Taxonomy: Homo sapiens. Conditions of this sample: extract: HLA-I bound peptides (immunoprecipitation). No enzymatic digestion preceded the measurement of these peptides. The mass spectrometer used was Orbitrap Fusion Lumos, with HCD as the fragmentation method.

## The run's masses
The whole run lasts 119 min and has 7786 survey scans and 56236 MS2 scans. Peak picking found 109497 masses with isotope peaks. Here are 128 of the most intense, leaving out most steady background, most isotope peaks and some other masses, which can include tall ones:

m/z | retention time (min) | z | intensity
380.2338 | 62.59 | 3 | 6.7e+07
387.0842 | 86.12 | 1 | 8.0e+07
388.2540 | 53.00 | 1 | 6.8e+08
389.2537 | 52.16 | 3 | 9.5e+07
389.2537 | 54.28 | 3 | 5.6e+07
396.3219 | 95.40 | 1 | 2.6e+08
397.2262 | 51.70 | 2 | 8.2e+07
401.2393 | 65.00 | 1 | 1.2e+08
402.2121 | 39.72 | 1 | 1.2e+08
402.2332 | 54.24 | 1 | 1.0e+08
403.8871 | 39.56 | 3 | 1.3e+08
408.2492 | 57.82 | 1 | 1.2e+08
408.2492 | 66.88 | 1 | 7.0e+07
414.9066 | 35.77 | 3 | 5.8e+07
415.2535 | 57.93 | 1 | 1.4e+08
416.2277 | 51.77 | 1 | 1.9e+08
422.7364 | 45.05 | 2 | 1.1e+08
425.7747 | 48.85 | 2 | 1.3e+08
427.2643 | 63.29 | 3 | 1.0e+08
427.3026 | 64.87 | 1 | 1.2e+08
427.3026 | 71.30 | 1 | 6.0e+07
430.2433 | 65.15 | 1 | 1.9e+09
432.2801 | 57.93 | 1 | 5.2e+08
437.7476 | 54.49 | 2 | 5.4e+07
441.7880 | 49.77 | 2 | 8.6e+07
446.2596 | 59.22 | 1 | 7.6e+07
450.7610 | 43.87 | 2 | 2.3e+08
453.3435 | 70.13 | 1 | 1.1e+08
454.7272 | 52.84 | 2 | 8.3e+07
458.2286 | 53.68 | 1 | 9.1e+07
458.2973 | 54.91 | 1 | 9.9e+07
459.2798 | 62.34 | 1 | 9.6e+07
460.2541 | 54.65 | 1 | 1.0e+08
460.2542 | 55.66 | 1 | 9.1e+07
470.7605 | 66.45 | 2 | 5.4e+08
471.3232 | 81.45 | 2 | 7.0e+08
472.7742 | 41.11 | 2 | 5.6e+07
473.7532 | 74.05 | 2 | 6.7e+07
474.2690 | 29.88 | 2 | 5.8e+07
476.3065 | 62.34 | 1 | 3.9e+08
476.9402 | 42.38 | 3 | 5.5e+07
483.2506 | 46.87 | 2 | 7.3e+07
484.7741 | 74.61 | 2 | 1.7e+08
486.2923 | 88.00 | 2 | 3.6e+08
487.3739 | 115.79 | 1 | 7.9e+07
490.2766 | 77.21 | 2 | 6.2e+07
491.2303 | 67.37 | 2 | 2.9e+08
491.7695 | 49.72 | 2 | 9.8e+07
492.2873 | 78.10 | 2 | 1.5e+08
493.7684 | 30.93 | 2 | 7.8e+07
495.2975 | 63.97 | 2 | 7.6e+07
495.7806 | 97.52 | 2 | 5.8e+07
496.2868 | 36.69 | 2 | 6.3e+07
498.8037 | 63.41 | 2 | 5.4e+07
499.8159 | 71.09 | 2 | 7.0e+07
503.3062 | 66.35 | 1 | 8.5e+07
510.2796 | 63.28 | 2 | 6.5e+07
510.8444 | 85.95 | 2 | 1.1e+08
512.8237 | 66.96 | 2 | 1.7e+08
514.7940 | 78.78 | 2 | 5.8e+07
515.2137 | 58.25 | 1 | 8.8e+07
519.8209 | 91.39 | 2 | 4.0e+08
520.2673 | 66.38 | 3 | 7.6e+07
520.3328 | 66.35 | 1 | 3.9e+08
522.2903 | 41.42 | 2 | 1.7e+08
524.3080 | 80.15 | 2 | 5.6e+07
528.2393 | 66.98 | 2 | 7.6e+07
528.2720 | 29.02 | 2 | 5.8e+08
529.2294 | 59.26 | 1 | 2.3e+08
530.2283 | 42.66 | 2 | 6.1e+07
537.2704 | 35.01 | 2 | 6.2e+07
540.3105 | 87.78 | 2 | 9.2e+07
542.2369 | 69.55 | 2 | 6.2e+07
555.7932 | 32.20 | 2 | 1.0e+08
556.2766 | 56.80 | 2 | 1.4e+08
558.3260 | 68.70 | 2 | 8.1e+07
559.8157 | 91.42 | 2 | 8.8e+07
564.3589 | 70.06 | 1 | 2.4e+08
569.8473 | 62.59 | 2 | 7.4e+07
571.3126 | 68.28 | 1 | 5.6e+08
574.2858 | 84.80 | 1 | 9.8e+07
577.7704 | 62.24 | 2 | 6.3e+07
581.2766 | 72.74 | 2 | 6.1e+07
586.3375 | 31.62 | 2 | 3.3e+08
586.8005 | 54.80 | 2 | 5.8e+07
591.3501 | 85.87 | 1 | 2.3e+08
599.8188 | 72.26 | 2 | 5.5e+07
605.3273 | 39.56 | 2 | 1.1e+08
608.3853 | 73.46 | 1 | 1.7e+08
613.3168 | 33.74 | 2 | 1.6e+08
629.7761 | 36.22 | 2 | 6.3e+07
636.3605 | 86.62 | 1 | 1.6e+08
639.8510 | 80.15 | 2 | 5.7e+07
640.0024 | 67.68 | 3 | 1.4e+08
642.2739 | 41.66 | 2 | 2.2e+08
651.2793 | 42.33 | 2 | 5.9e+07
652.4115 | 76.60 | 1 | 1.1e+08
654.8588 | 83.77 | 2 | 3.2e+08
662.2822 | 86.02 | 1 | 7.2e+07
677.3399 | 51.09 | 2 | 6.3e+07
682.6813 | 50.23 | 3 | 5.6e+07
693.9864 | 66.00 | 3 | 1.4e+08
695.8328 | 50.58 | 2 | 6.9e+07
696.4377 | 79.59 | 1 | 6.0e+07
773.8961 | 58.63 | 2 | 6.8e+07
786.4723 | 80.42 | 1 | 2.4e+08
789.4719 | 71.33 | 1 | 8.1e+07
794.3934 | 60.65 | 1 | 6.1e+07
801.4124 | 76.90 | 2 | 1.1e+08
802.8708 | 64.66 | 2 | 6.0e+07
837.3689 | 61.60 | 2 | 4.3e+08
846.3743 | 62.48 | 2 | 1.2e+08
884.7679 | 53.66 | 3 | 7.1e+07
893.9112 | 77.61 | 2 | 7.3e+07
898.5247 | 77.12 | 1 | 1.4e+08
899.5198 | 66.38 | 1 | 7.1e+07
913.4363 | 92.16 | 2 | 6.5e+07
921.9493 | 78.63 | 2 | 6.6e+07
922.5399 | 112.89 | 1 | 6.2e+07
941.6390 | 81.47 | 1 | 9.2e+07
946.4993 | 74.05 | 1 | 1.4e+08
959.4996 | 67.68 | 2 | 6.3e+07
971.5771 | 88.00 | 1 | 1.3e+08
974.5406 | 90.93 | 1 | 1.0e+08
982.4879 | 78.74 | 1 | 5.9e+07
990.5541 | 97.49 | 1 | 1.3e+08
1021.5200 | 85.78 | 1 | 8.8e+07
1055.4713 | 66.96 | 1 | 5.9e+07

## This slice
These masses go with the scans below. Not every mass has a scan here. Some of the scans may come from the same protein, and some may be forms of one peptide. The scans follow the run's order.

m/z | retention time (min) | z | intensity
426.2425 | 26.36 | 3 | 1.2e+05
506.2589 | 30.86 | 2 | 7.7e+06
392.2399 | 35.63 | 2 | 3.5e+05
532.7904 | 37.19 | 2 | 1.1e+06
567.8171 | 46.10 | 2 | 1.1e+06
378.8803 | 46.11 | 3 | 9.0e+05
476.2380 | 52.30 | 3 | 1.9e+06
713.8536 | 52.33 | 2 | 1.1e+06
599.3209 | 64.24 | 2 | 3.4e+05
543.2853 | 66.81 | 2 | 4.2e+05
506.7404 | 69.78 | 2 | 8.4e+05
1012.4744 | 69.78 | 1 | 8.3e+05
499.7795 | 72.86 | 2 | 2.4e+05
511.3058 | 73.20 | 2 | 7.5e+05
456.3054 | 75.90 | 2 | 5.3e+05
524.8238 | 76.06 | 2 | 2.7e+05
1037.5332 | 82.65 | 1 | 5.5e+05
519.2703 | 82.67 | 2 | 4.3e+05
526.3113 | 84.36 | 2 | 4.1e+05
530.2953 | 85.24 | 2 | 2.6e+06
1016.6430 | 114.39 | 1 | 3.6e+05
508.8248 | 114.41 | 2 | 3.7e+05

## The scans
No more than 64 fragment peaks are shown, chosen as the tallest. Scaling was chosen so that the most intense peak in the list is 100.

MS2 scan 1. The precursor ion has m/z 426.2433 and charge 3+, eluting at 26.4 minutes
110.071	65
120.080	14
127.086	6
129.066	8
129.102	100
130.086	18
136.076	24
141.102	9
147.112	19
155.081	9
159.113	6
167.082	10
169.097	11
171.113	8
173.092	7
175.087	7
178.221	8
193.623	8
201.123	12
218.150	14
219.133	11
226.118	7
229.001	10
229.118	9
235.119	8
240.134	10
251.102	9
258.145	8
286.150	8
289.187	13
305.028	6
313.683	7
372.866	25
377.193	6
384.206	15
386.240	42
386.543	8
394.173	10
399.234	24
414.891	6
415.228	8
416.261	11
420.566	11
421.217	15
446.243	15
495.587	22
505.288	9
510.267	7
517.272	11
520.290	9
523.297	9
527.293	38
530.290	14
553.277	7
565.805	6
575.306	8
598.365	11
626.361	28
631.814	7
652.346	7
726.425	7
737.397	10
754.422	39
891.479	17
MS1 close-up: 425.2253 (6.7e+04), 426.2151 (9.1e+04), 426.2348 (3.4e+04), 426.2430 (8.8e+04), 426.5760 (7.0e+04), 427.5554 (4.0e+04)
Ions assigned: 147.112 -> y1, 218.150 -> y2, 289.187 -> y3, 386.240 -> y4, 193.623 -> y4++, 523.297 -> y5, 286.150 -> b2, 399.234 -> b3, 527.293 -> b4, 626.361 -> b5, 313.683 -> b5++, 754.422 -> b6, 891.479 -> b7, 446.243 -> b7++, 530.290 -> b9++, 565.805 -> b10++, 129.102 -> y1-H2O, 130.086 -> y1-NH3, 201.123 -> y2-NH3, 510.267 -> b4-NH3, 737.397 -> b6-NH3, 598.365 -> a5, 726.425 -> a6, 420.566 -> precursor-NH3+++, 141.102 -> int(PA-CO), 169.097 -> int(PA), 235.119 -> int(HP), 240.134 -> int(PAA), 377.193 -> int(HPAA), 110.071 -> immonium H
Peptide matches:
* REIQVQHPAAK, 99%
From: T-complex protein 1 subunit gamma (CCT3, P49368)

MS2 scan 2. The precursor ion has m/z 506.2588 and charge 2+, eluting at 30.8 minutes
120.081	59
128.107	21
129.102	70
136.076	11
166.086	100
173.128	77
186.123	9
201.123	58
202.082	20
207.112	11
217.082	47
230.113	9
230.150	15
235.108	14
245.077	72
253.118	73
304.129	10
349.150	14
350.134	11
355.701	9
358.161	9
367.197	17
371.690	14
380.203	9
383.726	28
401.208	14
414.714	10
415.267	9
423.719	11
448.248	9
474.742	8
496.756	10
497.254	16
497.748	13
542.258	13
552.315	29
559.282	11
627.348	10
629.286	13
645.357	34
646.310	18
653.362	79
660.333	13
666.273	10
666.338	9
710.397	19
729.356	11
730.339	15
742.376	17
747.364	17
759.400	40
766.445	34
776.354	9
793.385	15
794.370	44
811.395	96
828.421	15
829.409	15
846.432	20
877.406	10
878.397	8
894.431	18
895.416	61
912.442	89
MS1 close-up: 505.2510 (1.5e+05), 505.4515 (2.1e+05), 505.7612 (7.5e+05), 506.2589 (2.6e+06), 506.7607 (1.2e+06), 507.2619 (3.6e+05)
Ions assigned: 166.086 -> y1, 253.118 -> y2, 811.395 -> y7, 912.442 -> y8, 201.123 -> b2, 645.357 -> b6, 759.400 -> b7, 380.203 -> b7++, 846.432 -> b8, 423.719 -> b8++, 235.108 -> y2-H2O, 349.150 -> y3-H2O, 350.134 -> y3-NH3, 666.273 -> y6-NH3, 793.385 -> y7-H2O, 794.370 -> y7-NH3, 894.431 -> y8-H2O, 895.416 -> y8-NH3, 627.348 -> b6-H2O, 742.376 -> b7-NH3, 371.690 -> b7-NH3++, 828.421 -> b8-H2O, 829.409 -> b8-NH3, 414.714 -> b8-H2O++, 173.128 -> a2, 497.254 -> precursor-H2O++, 497.748 -> precursor-NH3++, 202.082 -> int(NS), 230.113 -> int(TQ), 230.150 -> int(TK), 120.081 -> immonium F
Peptide matches:
* VTKSTQNSF, 99%
From: ATP-dependent DNA helicase Q1 (RECQL, P46063)
Probably mixed in: DEITGKKGY (2+), giving 245.077 -> b2, 358.161 -> b3, 367.197 -> y3, 552.315 -> y5, 653.362 -> y6, 766.445 -> y7

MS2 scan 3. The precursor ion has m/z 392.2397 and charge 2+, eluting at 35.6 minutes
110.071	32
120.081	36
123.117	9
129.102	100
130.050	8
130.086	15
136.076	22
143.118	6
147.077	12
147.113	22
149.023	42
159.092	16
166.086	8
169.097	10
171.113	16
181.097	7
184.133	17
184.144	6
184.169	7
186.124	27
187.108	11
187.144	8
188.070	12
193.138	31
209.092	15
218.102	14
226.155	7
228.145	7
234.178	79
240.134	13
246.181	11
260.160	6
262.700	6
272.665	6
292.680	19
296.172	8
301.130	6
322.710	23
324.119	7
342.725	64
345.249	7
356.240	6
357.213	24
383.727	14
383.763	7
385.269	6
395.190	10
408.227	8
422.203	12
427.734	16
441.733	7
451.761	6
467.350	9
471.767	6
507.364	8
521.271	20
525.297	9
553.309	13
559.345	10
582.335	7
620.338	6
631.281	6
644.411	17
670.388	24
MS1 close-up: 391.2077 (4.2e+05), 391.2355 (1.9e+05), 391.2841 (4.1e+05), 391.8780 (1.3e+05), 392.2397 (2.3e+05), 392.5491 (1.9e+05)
Ions assigned: 260.160 -> y3, 357.213 -> y4, 670.388 -> y8, 171.113 -> b2, 525.297 -> y6-NH3, 143.118 -> a2, 383.727 -> precursor-NH3++
Peptide matches:
* IGAGKPAAV, 80%
* something unlisted, 20%
From: Neutral alpha-glucosidase AB (GANAB, Q14697), if the peptide is right

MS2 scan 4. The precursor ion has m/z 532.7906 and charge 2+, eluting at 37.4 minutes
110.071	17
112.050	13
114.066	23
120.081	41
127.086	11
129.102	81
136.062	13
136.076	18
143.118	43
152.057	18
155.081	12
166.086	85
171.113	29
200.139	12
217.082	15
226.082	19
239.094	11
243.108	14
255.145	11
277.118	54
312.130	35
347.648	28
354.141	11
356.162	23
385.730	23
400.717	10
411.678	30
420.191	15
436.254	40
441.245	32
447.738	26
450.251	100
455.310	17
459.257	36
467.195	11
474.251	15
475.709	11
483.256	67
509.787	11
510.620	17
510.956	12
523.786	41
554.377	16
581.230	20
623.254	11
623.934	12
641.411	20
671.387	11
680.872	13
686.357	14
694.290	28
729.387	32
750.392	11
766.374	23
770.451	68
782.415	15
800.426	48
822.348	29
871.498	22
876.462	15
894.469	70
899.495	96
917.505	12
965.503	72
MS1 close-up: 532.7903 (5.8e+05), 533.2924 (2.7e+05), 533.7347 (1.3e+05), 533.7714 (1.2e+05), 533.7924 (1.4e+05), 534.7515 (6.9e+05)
Ions assigned: 166.086 -> y1, 766.374 -> y6, 894.469 -> y7, 447.738 -> y7++, 965.503 -> y8, 483.256 -> y8++, 171.113 -> b2, 455.310 -> b4, 554.377 -> b5, 641.411 -> b6, 770.451 -> b7, 385.730 -> b7++, 899.495 -> b8, 450.251 -> b8++, 277.118 -> y2-H2O, 876.462 -> y7-H2O, 474.251 -> y8-H2O++, 441.245 -> b8-H2O++, 143.118 -> a2, 871.498 -> a8, 523.786 -> precursor-H2O++, 200.139 -> int(AK), 217.082 -> int(SE), 120.081 -> immonium F
Peptide matches:
* VAKRVSEEF, 99%
From: ATP-dependent RNA helicase DHX8 (DHX8, Q14562)

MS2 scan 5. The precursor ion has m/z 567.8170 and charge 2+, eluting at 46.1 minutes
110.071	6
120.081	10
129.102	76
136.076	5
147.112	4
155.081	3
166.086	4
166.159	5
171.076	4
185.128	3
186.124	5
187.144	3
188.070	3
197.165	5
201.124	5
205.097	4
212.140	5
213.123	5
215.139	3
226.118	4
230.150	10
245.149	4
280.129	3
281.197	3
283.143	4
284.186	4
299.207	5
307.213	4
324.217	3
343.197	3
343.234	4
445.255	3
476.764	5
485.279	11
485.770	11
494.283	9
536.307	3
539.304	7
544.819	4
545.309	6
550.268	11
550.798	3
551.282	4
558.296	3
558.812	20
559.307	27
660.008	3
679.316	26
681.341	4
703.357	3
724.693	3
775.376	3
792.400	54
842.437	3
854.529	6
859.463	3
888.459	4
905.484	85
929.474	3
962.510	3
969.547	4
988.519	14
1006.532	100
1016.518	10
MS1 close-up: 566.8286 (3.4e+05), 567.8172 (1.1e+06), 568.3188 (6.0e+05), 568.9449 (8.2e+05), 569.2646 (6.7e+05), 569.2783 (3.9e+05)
Ions assigned: 166.086 -> y1, 280.129 -> y2, 550.268 -> y4, 679.316 -> y5, 792.400 -> y6, 905.484 -> y7, 1006.532 -> y8, 230.150 -> b2, 343.234 -> b3, 969.547 -> b8, 485.279 -> b8++, 775.376 -> y6-NH3, 888.459 -> y7-NH3, 988.519 -> y8-H2O, 212.140 -> b2-H2O, 213.123 -> b2-NH3, 476.764 -> b8-NH3++, 558.812 -> precursor-H2O++, 559.307 -> precursor-NH3++, 187.144 -> int(TI-CO), 215.139 -> int(TI), 120.081 -> immonium F
Peptide matches:
* KTILERNNF, 99%
From: Adenosine 5'-monophosphoramidase HINT3 (HINT3, Q9NQE9)

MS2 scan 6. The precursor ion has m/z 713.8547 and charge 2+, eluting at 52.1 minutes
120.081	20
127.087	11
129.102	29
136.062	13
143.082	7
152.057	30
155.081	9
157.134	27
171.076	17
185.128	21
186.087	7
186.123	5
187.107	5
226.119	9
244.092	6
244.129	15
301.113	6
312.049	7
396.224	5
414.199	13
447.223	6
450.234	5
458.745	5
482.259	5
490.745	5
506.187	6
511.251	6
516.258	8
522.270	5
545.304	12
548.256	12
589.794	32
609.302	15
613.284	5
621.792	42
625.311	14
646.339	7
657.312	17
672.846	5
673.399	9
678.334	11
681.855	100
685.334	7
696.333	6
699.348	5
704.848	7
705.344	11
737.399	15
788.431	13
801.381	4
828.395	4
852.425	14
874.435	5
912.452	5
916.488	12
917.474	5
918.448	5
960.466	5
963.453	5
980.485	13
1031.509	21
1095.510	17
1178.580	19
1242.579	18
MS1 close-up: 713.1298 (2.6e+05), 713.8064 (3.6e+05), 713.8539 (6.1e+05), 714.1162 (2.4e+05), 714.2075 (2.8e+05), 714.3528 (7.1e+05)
Ions assigned: 522.270 -> y4, 609.302 -> y5, 737.399 -> y6, 852.425 -> y7, 980.485 -> y8, 490.745 -> y8++, 1095.510 -> y9, 548.256 -> y9++, 1242.579 -> y10, 621.792 -> y10++, 678.334 -> y11++, 185.128 -> b2, 447.223 -> b4, 545.304 -> y5-CH4SO, 673.399 -> y6-CH4SO, 788.431 -> y7-CH4SO, 916.488 -> y8-CH4SO, 963.453 -> y8-NH3, 458.745 -> y8-CH4SO++, 1031.509 -> y9-CH4SO, 516.258 -> y9-CH4SO++, 1178.580 -> y10-CH4SO, 589.794 -> y10-CH4SO++, 613.284 -> y10-NH3++, 646.339 -> y11-CH4SO++, 801.381 -> b7-NH3, 157.134 -> a2, 681.855 -> precursor-CH4SO++, 704.848 -> precursor-H2O++, 705.344 -> precursor-NH3++, 506.187 -> int(FDQD), 120.081 -> immonium F
Peptide matches:
* ALFDQDKSSM[Oxidation]RL, 99%
From: Copine-2 (CPNE2, Q96FN4)

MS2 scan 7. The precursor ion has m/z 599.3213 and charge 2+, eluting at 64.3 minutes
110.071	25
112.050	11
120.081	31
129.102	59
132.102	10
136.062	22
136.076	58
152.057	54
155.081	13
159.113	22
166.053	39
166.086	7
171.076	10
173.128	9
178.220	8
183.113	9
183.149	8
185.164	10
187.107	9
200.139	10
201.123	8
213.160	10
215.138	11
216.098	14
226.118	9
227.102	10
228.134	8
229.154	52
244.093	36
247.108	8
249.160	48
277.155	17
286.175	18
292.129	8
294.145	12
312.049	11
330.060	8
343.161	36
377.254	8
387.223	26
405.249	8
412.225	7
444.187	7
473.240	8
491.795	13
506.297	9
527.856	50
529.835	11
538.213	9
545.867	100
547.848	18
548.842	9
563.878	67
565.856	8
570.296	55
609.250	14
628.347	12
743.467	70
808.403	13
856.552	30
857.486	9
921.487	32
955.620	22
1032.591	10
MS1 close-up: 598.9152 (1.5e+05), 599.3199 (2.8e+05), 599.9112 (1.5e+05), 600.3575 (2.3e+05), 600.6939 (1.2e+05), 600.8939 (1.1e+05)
Ions assigned: 166.053 -> y1, 473.240 -> y4, 570.296 -> y5, 808.403 -> y7, 921.487 -> y8, 277.155 -> b2, 628.347 -> b5, 1032.591 -> b9, 215.138 -> y2-CH4SO, 506.297 -> y5-CH4SO, 857.486 -> y8-CH4SO, 249.160 -> a2, 405.249 -> int(PPPI), 110.071 -> immonium H, 136.076 -> immonium Y
Peptide matches:
* YLLTHPPPIM[Oxidation], 99%
From: E3 ubiquitin-protein ligase HUWE1 (HUWE1, Q7Z6Z7)

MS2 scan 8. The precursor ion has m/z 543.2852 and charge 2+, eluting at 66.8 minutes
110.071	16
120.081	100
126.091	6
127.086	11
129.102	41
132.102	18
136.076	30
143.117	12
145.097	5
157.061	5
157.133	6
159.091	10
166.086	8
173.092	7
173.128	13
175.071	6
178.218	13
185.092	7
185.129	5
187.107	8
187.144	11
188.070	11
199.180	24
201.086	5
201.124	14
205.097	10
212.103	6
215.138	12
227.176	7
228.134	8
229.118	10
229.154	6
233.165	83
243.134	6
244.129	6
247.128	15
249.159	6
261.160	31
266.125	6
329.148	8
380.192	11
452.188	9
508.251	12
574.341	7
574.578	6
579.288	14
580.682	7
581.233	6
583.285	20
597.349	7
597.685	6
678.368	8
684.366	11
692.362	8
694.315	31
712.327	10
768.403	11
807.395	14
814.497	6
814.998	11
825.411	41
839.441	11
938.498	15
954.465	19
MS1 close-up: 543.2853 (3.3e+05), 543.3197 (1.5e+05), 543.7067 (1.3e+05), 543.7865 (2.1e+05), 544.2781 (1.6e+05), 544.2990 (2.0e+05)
Ions assigned: 132.102 -> y1, 247.128 -> y2, 583.285 -> y5, 712.327 -> y6, 825.411 -> y7, 938.498 -> y8, 261.160 -> b2, 768.403 -> b6, 839.441 -> b7, 954.465 -> b8, 229.118 -> y2-H2O, 694.315 -> y6-H2O, 807.395 -> y7-H2O, 233.165 -> a2, 199.180 -> int(LL-CO), 215.138 -> int(LE-CO), 227.176 -> int(LL), 243.134 -> int(LE), 266.125 -> int(HQ), 380.192 -> int(LEH), 452.188 -> int(HQAD), 508.251 -> int(LEHQ), 110.071 -> immonium H, 120.081 -> immonium F
Peptide matches:
* FLLEHQADI, 99%
From: Rabankyrin-5 (ANKFY1, Q9P2R3)

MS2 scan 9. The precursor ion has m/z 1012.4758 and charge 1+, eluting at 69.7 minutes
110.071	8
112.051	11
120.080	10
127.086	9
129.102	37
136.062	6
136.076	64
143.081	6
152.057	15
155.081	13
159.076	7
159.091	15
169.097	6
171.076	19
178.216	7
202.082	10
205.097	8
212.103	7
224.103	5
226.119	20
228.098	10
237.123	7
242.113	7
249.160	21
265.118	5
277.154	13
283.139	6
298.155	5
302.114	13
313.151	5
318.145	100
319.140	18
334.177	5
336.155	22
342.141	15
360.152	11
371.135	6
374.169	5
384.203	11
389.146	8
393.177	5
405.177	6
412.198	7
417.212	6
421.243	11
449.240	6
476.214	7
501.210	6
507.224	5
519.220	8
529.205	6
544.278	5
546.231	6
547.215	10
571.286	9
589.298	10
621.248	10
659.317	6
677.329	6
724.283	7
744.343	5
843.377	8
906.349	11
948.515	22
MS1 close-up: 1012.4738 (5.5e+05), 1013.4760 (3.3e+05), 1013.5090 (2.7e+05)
Ions assigned: 205.097 -> y1, 319.140 -> y2, 507.224 -> y4, 677.329 -> y6, 336.155 -> b3, 449.240 -> b4, 546.231 -> y5-H2O, 547.215 -> y5-NH3, 659.317 -> y6-H2O, 589.298 -> b6-H2O, 421.243 -> a4, 334.177 -> int(YIG), 360.152 -> int(GTSN), 136.076 -> immonium Y, 159.091 -> immonium W
Peptide matches:
* ATYIGTSNW, 99%
From: 5'-3' exonuclease PLD3 (PLD3, Q8IV08)

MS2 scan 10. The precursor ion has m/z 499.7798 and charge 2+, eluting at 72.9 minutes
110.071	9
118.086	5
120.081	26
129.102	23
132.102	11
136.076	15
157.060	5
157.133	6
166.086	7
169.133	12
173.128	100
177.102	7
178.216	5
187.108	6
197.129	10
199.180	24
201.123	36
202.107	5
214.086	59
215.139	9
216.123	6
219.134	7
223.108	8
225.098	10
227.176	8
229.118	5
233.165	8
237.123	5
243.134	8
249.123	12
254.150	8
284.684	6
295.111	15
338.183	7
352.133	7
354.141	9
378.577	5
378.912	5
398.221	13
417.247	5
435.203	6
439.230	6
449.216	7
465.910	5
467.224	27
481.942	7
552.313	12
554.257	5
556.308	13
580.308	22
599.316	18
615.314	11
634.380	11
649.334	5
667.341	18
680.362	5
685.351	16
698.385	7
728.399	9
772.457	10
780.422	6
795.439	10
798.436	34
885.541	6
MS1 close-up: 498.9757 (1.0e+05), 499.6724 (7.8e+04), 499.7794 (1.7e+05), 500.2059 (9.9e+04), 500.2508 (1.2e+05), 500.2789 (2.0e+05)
Ions assigned: 132.102 -> y1, 219.134 -> y2, 556.308 -> y5, 685.351 -> y6, 798.436 -> y7, 201.123 -> b2, 667.341 -> b6, 780.422 -> b7, 649.334 -> b6-H2O, 173.128 -> a2, 338.183 -> int(SHI), 354.141 -> int(ESH), 467.224 -> int(LESH), 110.071 -> immonium H
Peptide matches:
* SLLESHISL, 95%
From: Zinc finger protein 592 (ZNF592, Q92610)

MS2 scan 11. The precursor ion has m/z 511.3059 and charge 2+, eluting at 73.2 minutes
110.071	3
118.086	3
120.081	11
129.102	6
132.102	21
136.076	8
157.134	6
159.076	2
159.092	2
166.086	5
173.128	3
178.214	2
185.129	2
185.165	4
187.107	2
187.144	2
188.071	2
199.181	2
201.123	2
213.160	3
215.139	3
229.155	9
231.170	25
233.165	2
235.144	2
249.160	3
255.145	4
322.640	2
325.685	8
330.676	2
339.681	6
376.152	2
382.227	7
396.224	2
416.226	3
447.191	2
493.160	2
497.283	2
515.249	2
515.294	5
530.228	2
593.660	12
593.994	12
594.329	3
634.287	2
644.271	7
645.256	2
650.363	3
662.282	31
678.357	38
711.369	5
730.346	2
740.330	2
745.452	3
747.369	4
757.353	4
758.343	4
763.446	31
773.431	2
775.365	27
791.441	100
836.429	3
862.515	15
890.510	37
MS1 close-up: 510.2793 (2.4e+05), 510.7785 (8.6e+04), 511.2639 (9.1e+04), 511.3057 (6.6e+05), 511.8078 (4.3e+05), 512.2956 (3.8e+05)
Ions assigned: 132.102 -> y1, 231.170 -> y2, 159.076 -> b2, 416.226 -> b4, 515.294 -> b5, 678.357 -> b6, 339.681 -> b6++, 791.441 -> b7, 396.224 -> b7++, 890.510 -> b8, 213.160 -> y2-H2O, 497.283 -> b5-H2O, 330.676 -> b6-H2O++, 773.431 -> b7-H2O, 650.363 -> a6, 763.446 -> a7, 862.515 -> a8, 136.076 -> immonium Y
Peptide matches:
* SATRVYIVL, 95%
From: Damage-control phosphatase ARMT1 (ARMT1, Q9H993)

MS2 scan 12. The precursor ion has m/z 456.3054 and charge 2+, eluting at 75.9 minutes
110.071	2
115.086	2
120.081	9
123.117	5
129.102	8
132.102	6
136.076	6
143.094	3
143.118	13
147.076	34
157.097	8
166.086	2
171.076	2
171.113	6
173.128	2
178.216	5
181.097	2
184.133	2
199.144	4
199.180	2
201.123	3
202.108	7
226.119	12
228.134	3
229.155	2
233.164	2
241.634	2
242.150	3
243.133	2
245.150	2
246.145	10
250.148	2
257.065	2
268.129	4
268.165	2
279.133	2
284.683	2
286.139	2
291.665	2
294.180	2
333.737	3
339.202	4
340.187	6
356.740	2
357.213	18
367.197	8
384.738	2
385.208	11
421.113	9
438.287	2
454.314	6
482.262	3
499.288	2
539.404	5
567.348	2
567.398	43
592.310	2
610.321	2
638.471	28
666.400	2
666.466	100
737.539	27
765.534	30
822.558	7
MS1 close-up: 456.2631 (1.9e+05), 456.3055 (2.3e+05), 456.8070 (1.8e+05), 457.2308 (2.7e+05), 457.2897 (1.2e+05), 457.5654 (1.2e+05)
Ions assigned: 147.076 -> y2, 246.145 -> y3, 454.314 -> b4, 567.398 -> b5, 666.466 -> b6, 333.737 -> b6++, 765.534 -> b7, 822.558 -> b8, 228.134 -> y3-H2O, 539.404 -> a5, 638.471 -> a6, 737.539 -> a7, 129.102 -> int(VG-CO), 157.097 -> int(VG), 199.144 -> int(VV)
Peptide matches:
* RLLALVVGA, 95%
* AILRLVVAG, 5%
The fragments do not clearly separate these candidates.
From: Sodium channel regulatory subunit beta-1 (SCN1B, Q07699)

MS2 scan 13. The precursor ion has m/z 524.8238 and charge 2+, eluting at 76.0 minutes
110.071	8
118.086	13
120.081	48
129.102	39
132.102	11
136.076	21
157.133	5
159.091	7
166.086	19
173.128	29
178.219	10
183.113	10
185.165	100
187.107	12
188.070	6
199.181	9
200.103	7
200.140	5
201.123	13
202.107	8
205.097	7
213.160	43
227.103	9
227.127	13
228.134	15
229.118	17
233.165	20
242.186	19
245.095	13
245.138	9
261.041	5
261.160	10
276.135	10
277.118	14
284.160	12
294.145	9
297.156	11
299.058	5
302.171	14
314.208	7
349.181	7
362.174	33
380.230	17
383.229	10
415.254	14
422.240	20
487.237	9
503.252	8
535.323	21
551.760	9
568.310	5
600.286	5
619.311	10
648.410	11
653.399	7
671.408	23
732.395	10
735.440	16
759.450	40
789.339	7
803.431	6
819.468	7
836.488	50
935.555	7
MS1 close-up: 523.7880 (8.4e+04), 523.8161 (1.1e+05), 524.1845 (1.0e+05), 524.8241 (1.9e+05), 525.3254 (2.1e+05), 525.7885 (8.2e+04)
Ions assigned: 166.086 -> y1, 294.145 -> y2, 422.240 -> y3, 535.323 -> y4, 648.410 -> y5, 735.440 -> y6, 836.488 -> y7, 935.555 -> y8, 213.160 -> b2, 314.208 -> b3, 276.135 -> y2-H2O, 277.118 -> y2-NH3, 819.468 -> y7-NH3, 383.229 -> b4-H2O, 185.165 -> a2, 284.160 -> int(TSI-H2O), 302.171 -> int(TSI), 415.254 -> int(TSIL), 120.081 -> immonium F
Peptide matches:
* IVTSILKQF, 99%
From: Synemin (SYNM, O15061)

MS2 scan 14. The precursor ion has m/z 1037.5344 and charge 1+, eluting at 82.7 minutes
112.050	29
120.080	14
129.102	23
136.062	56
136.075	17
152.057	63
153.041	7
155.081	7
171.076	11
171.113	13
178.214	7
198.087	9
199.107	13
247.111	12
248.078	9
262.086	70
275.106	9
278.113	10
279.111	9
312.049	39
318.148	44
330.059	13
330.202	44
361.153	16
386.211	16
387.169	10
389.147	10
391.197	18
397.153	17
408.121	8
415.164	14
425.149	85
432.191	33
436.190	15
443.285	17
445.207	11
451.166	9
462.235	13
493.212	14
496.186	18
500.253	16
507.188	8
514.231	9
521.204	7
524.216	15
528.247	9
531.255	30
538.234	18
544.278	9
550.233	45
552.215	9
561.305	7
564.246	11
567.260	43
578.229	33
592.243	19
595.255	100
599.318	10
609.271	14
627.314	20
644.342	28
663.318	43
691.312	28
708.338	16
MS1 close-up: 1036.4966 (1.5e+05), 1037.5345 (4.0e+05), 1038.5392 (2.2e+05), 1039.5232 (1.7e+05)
Ions assigned: 330.202 -> y3, 443.285 -> y4, 171.113 -> b2, 318.148 -> b3, 432.191 -> b4, 595.255 -> b5, 708.338 -> b6, 415.164 -> b4-NH3, 531.255 -> b5-CH4SO, 578.229 -> b5-NH3, 644.342 -> b6-CH4SO, 691.312 -> b6-NH3, 567.260 -> a5, 361.153 -> int(VM[Oxidation]N), 391.197 -> int(NYL), 425.149 -> int(M[Oxidation]NY), 524.216 -> int(VM[Oxidation]NY), 538.234 -> int(M[Oxidation]NYL), 136.075 -> immonium Y
Peptide matches:
* AVM[Oxidation]NYLPTL, 99%
From: 5'-3' exonuclease PLD3 (PLD3, Q8IV08)

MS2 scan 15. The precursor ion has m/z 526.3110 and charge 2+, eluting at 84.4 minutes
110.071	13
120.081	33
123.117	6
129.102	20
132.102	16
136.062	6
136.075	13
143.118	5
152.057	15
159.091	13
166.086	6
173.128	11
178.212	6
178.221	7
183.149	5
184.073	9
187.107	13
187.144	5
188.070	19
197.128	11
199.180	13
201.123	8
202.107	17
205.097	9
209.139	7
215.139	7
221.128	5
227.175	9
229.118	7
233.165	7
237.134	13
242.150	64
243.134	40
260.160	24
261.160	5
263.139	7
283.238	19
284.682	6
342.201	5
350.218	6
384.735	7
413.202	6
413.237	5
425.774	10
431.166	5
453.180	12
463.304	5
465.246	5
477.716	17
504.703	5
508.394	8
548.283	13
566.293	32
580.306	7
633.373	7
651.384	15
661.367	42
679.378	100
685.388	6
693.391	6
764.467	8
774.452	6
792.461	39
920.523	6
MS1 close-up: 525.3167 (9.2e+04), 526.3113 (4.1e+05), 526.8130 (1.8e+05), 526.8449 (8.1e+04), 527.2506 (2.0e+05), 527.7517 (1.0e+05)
Ions assigned: 132.102 -> y1, 260.160 -> y2, 237.134 -> b2, 350.218 -> b3, 465.246 -> b4, 566.293 -> b5, 679.378 -> b6, 792.461 -> b7, 920.523 -> b8, 242.150 -> y2-H2O, 243.134 -> y2-NH3, 548.283 -> b5-H2O, 661.367 -> b6-H2O, 774.452 -> b7-H2O, 209.139 -> a2, 651.384 -> a6, 764.467 -> a7, 187.144 -> int(TL-CO), 197.128 -> int(TL-H2O), 199.180 -> int(LI-CO), 201.123 -> int(LD-CO), 215.139 -> int(TL), 227.175 -> int(LI), 229.118 -> int(LD), 110.071 -> immonium H
Peptide matches:
* HVLDTLIQL, 99%
From: E3 ubiquitin-protein ligase HUWE1 (HUWE1, Q7Z6Z7)

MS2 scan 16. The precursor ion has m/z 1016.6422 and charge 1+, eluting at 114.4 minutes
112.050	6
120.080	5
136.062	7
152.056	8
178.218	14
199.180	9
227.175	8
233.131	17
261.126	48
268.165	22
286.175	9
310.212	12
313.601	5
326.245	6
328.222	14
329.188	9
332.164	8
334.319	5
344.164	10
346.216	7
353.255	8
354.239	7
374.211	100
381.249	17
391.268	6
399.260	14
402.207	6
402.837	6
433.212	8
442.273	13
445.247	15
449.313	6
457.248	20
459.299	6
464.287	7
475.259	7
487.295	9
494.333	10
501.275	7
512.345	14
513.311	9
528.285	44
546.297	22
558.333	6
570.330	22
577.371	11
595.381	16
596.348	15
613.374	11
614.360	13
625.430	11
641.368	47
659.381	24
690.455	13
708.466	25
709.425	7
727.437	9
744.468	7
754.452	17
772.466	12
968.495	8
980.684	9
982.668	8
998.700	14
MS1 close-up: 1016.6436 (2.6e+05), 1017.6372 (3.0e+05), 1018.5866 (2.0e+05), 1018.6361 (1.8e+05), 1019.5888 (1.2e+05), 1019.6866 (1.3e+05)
Ions assigned: 261.126 -> b2, 374.211 -> b3, 445.247 -> b4, 546.297 -> b5, 659.381 -> b6, 772.466 -> b7, 227.175 -> y2-H2O, 625.430 -> y6-H2O, 310.212 -> b3-CH4SO, 381.249 -> b4-CH4SO, 528.285 -> b5-H2O, 595.381 -> b6-CH4SO, 641.368 -> b6-H2O, 708.466 -> b7-CH4SO, 754.452 -> b7-H2O, 233.131 -> a2, 346.216 -> a3, 744.468 -> a7, 268.165 -> int(LAT-H2O), 286.175 -> int(LAT), 328.222 -> int(TLL), 399.260 -> int(LLAT)
Peptide matches:
* M[Oxidation]LLATLLLL, 99%
From: Low-density lipoprotein receptor-related protein 10 (LRP10, Q7Z4F1)

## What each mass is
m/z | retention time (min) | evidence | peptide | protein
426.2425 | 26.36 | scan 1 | REIQVQHPAAK | CCT3
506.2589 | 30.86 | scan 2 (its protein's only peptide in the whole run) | VTKSTQNSF | RECQL (rests on one peptide)
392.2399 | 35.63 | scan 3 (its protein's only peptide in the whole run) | IGAGKPAAV (uncertain) | GANAB, if the peptide is right (rests on one peptide)
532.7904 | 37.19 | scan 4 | VAKRVSEEF | DHX8
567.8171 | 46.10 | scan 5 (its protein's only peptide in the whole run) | KTILERNNF | HINT3 (rests on one peptide)
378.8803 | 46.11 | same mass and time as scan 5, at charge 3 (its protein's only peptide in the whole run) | KTILERNNF | HINT3 (rests on one peptide)
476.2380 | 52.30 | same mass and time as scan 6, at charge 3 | ALFDQDKSSM[Oxidation]RL | CPNE2
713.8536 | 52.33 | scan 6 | ALFDQDKSSM[Oxidation]RL | CPNE2
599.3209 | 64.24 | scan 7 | YLLTHPPPIM[Oxidation] | HUWE1
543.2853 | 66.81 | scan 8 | FLLEHQADI | ANKFY1
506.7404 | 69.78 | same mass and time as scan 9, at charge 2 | ATYIGTSNW | PLD3
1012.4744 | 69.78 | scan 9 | ATYIGTSNW | PLD3
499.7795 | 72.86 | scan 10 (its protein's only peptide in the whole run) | SLLESHISL | ZNF592 (rests on one peptide)
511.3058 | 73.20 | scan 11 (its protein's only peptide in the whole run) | SATRVYIVL | ARMT1 (rests on one peptide)
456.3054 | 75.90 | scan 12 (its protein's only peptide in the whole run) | RLLALVVGA | SCN1B (rests on one peptide)
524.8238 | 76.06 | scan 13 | IVTSILKQF | SYNM
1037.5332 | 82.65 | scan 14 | AVM[Oxidation]NYLPTL | PLD3
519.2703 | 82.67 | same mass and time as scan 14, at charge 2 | AVM[Oxidation]NYLPTL | PLD3
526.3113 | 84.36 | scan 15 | HVLDTLIQL | HUWE1
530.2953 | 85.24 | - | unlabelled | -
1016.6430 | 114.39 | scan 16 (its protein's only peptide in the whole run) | M[Oxidation]LLATLLLL | LRP10 (rests on one peptide)
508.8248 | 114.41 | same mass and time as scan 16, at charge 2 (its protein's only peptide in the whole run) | M[Oxidation]LLATLLLL | LRP10 (rests on one peptide)

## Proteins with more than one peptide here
- Scans 7 and 15: 2 peptides of E3 ubiquitin-protein ligase HUWE1 (HUWE1, Q7Z6Z7). These scans cover residues 1351-1360 and 3335-3343 of its 4374 residues.
- Scans 9 and 14: 2 peptides of 5'-3' exonuclease PLD3 (PLD3, Q8IV08). These scans cover residues 325-333 and 425-433 of its 490 residues.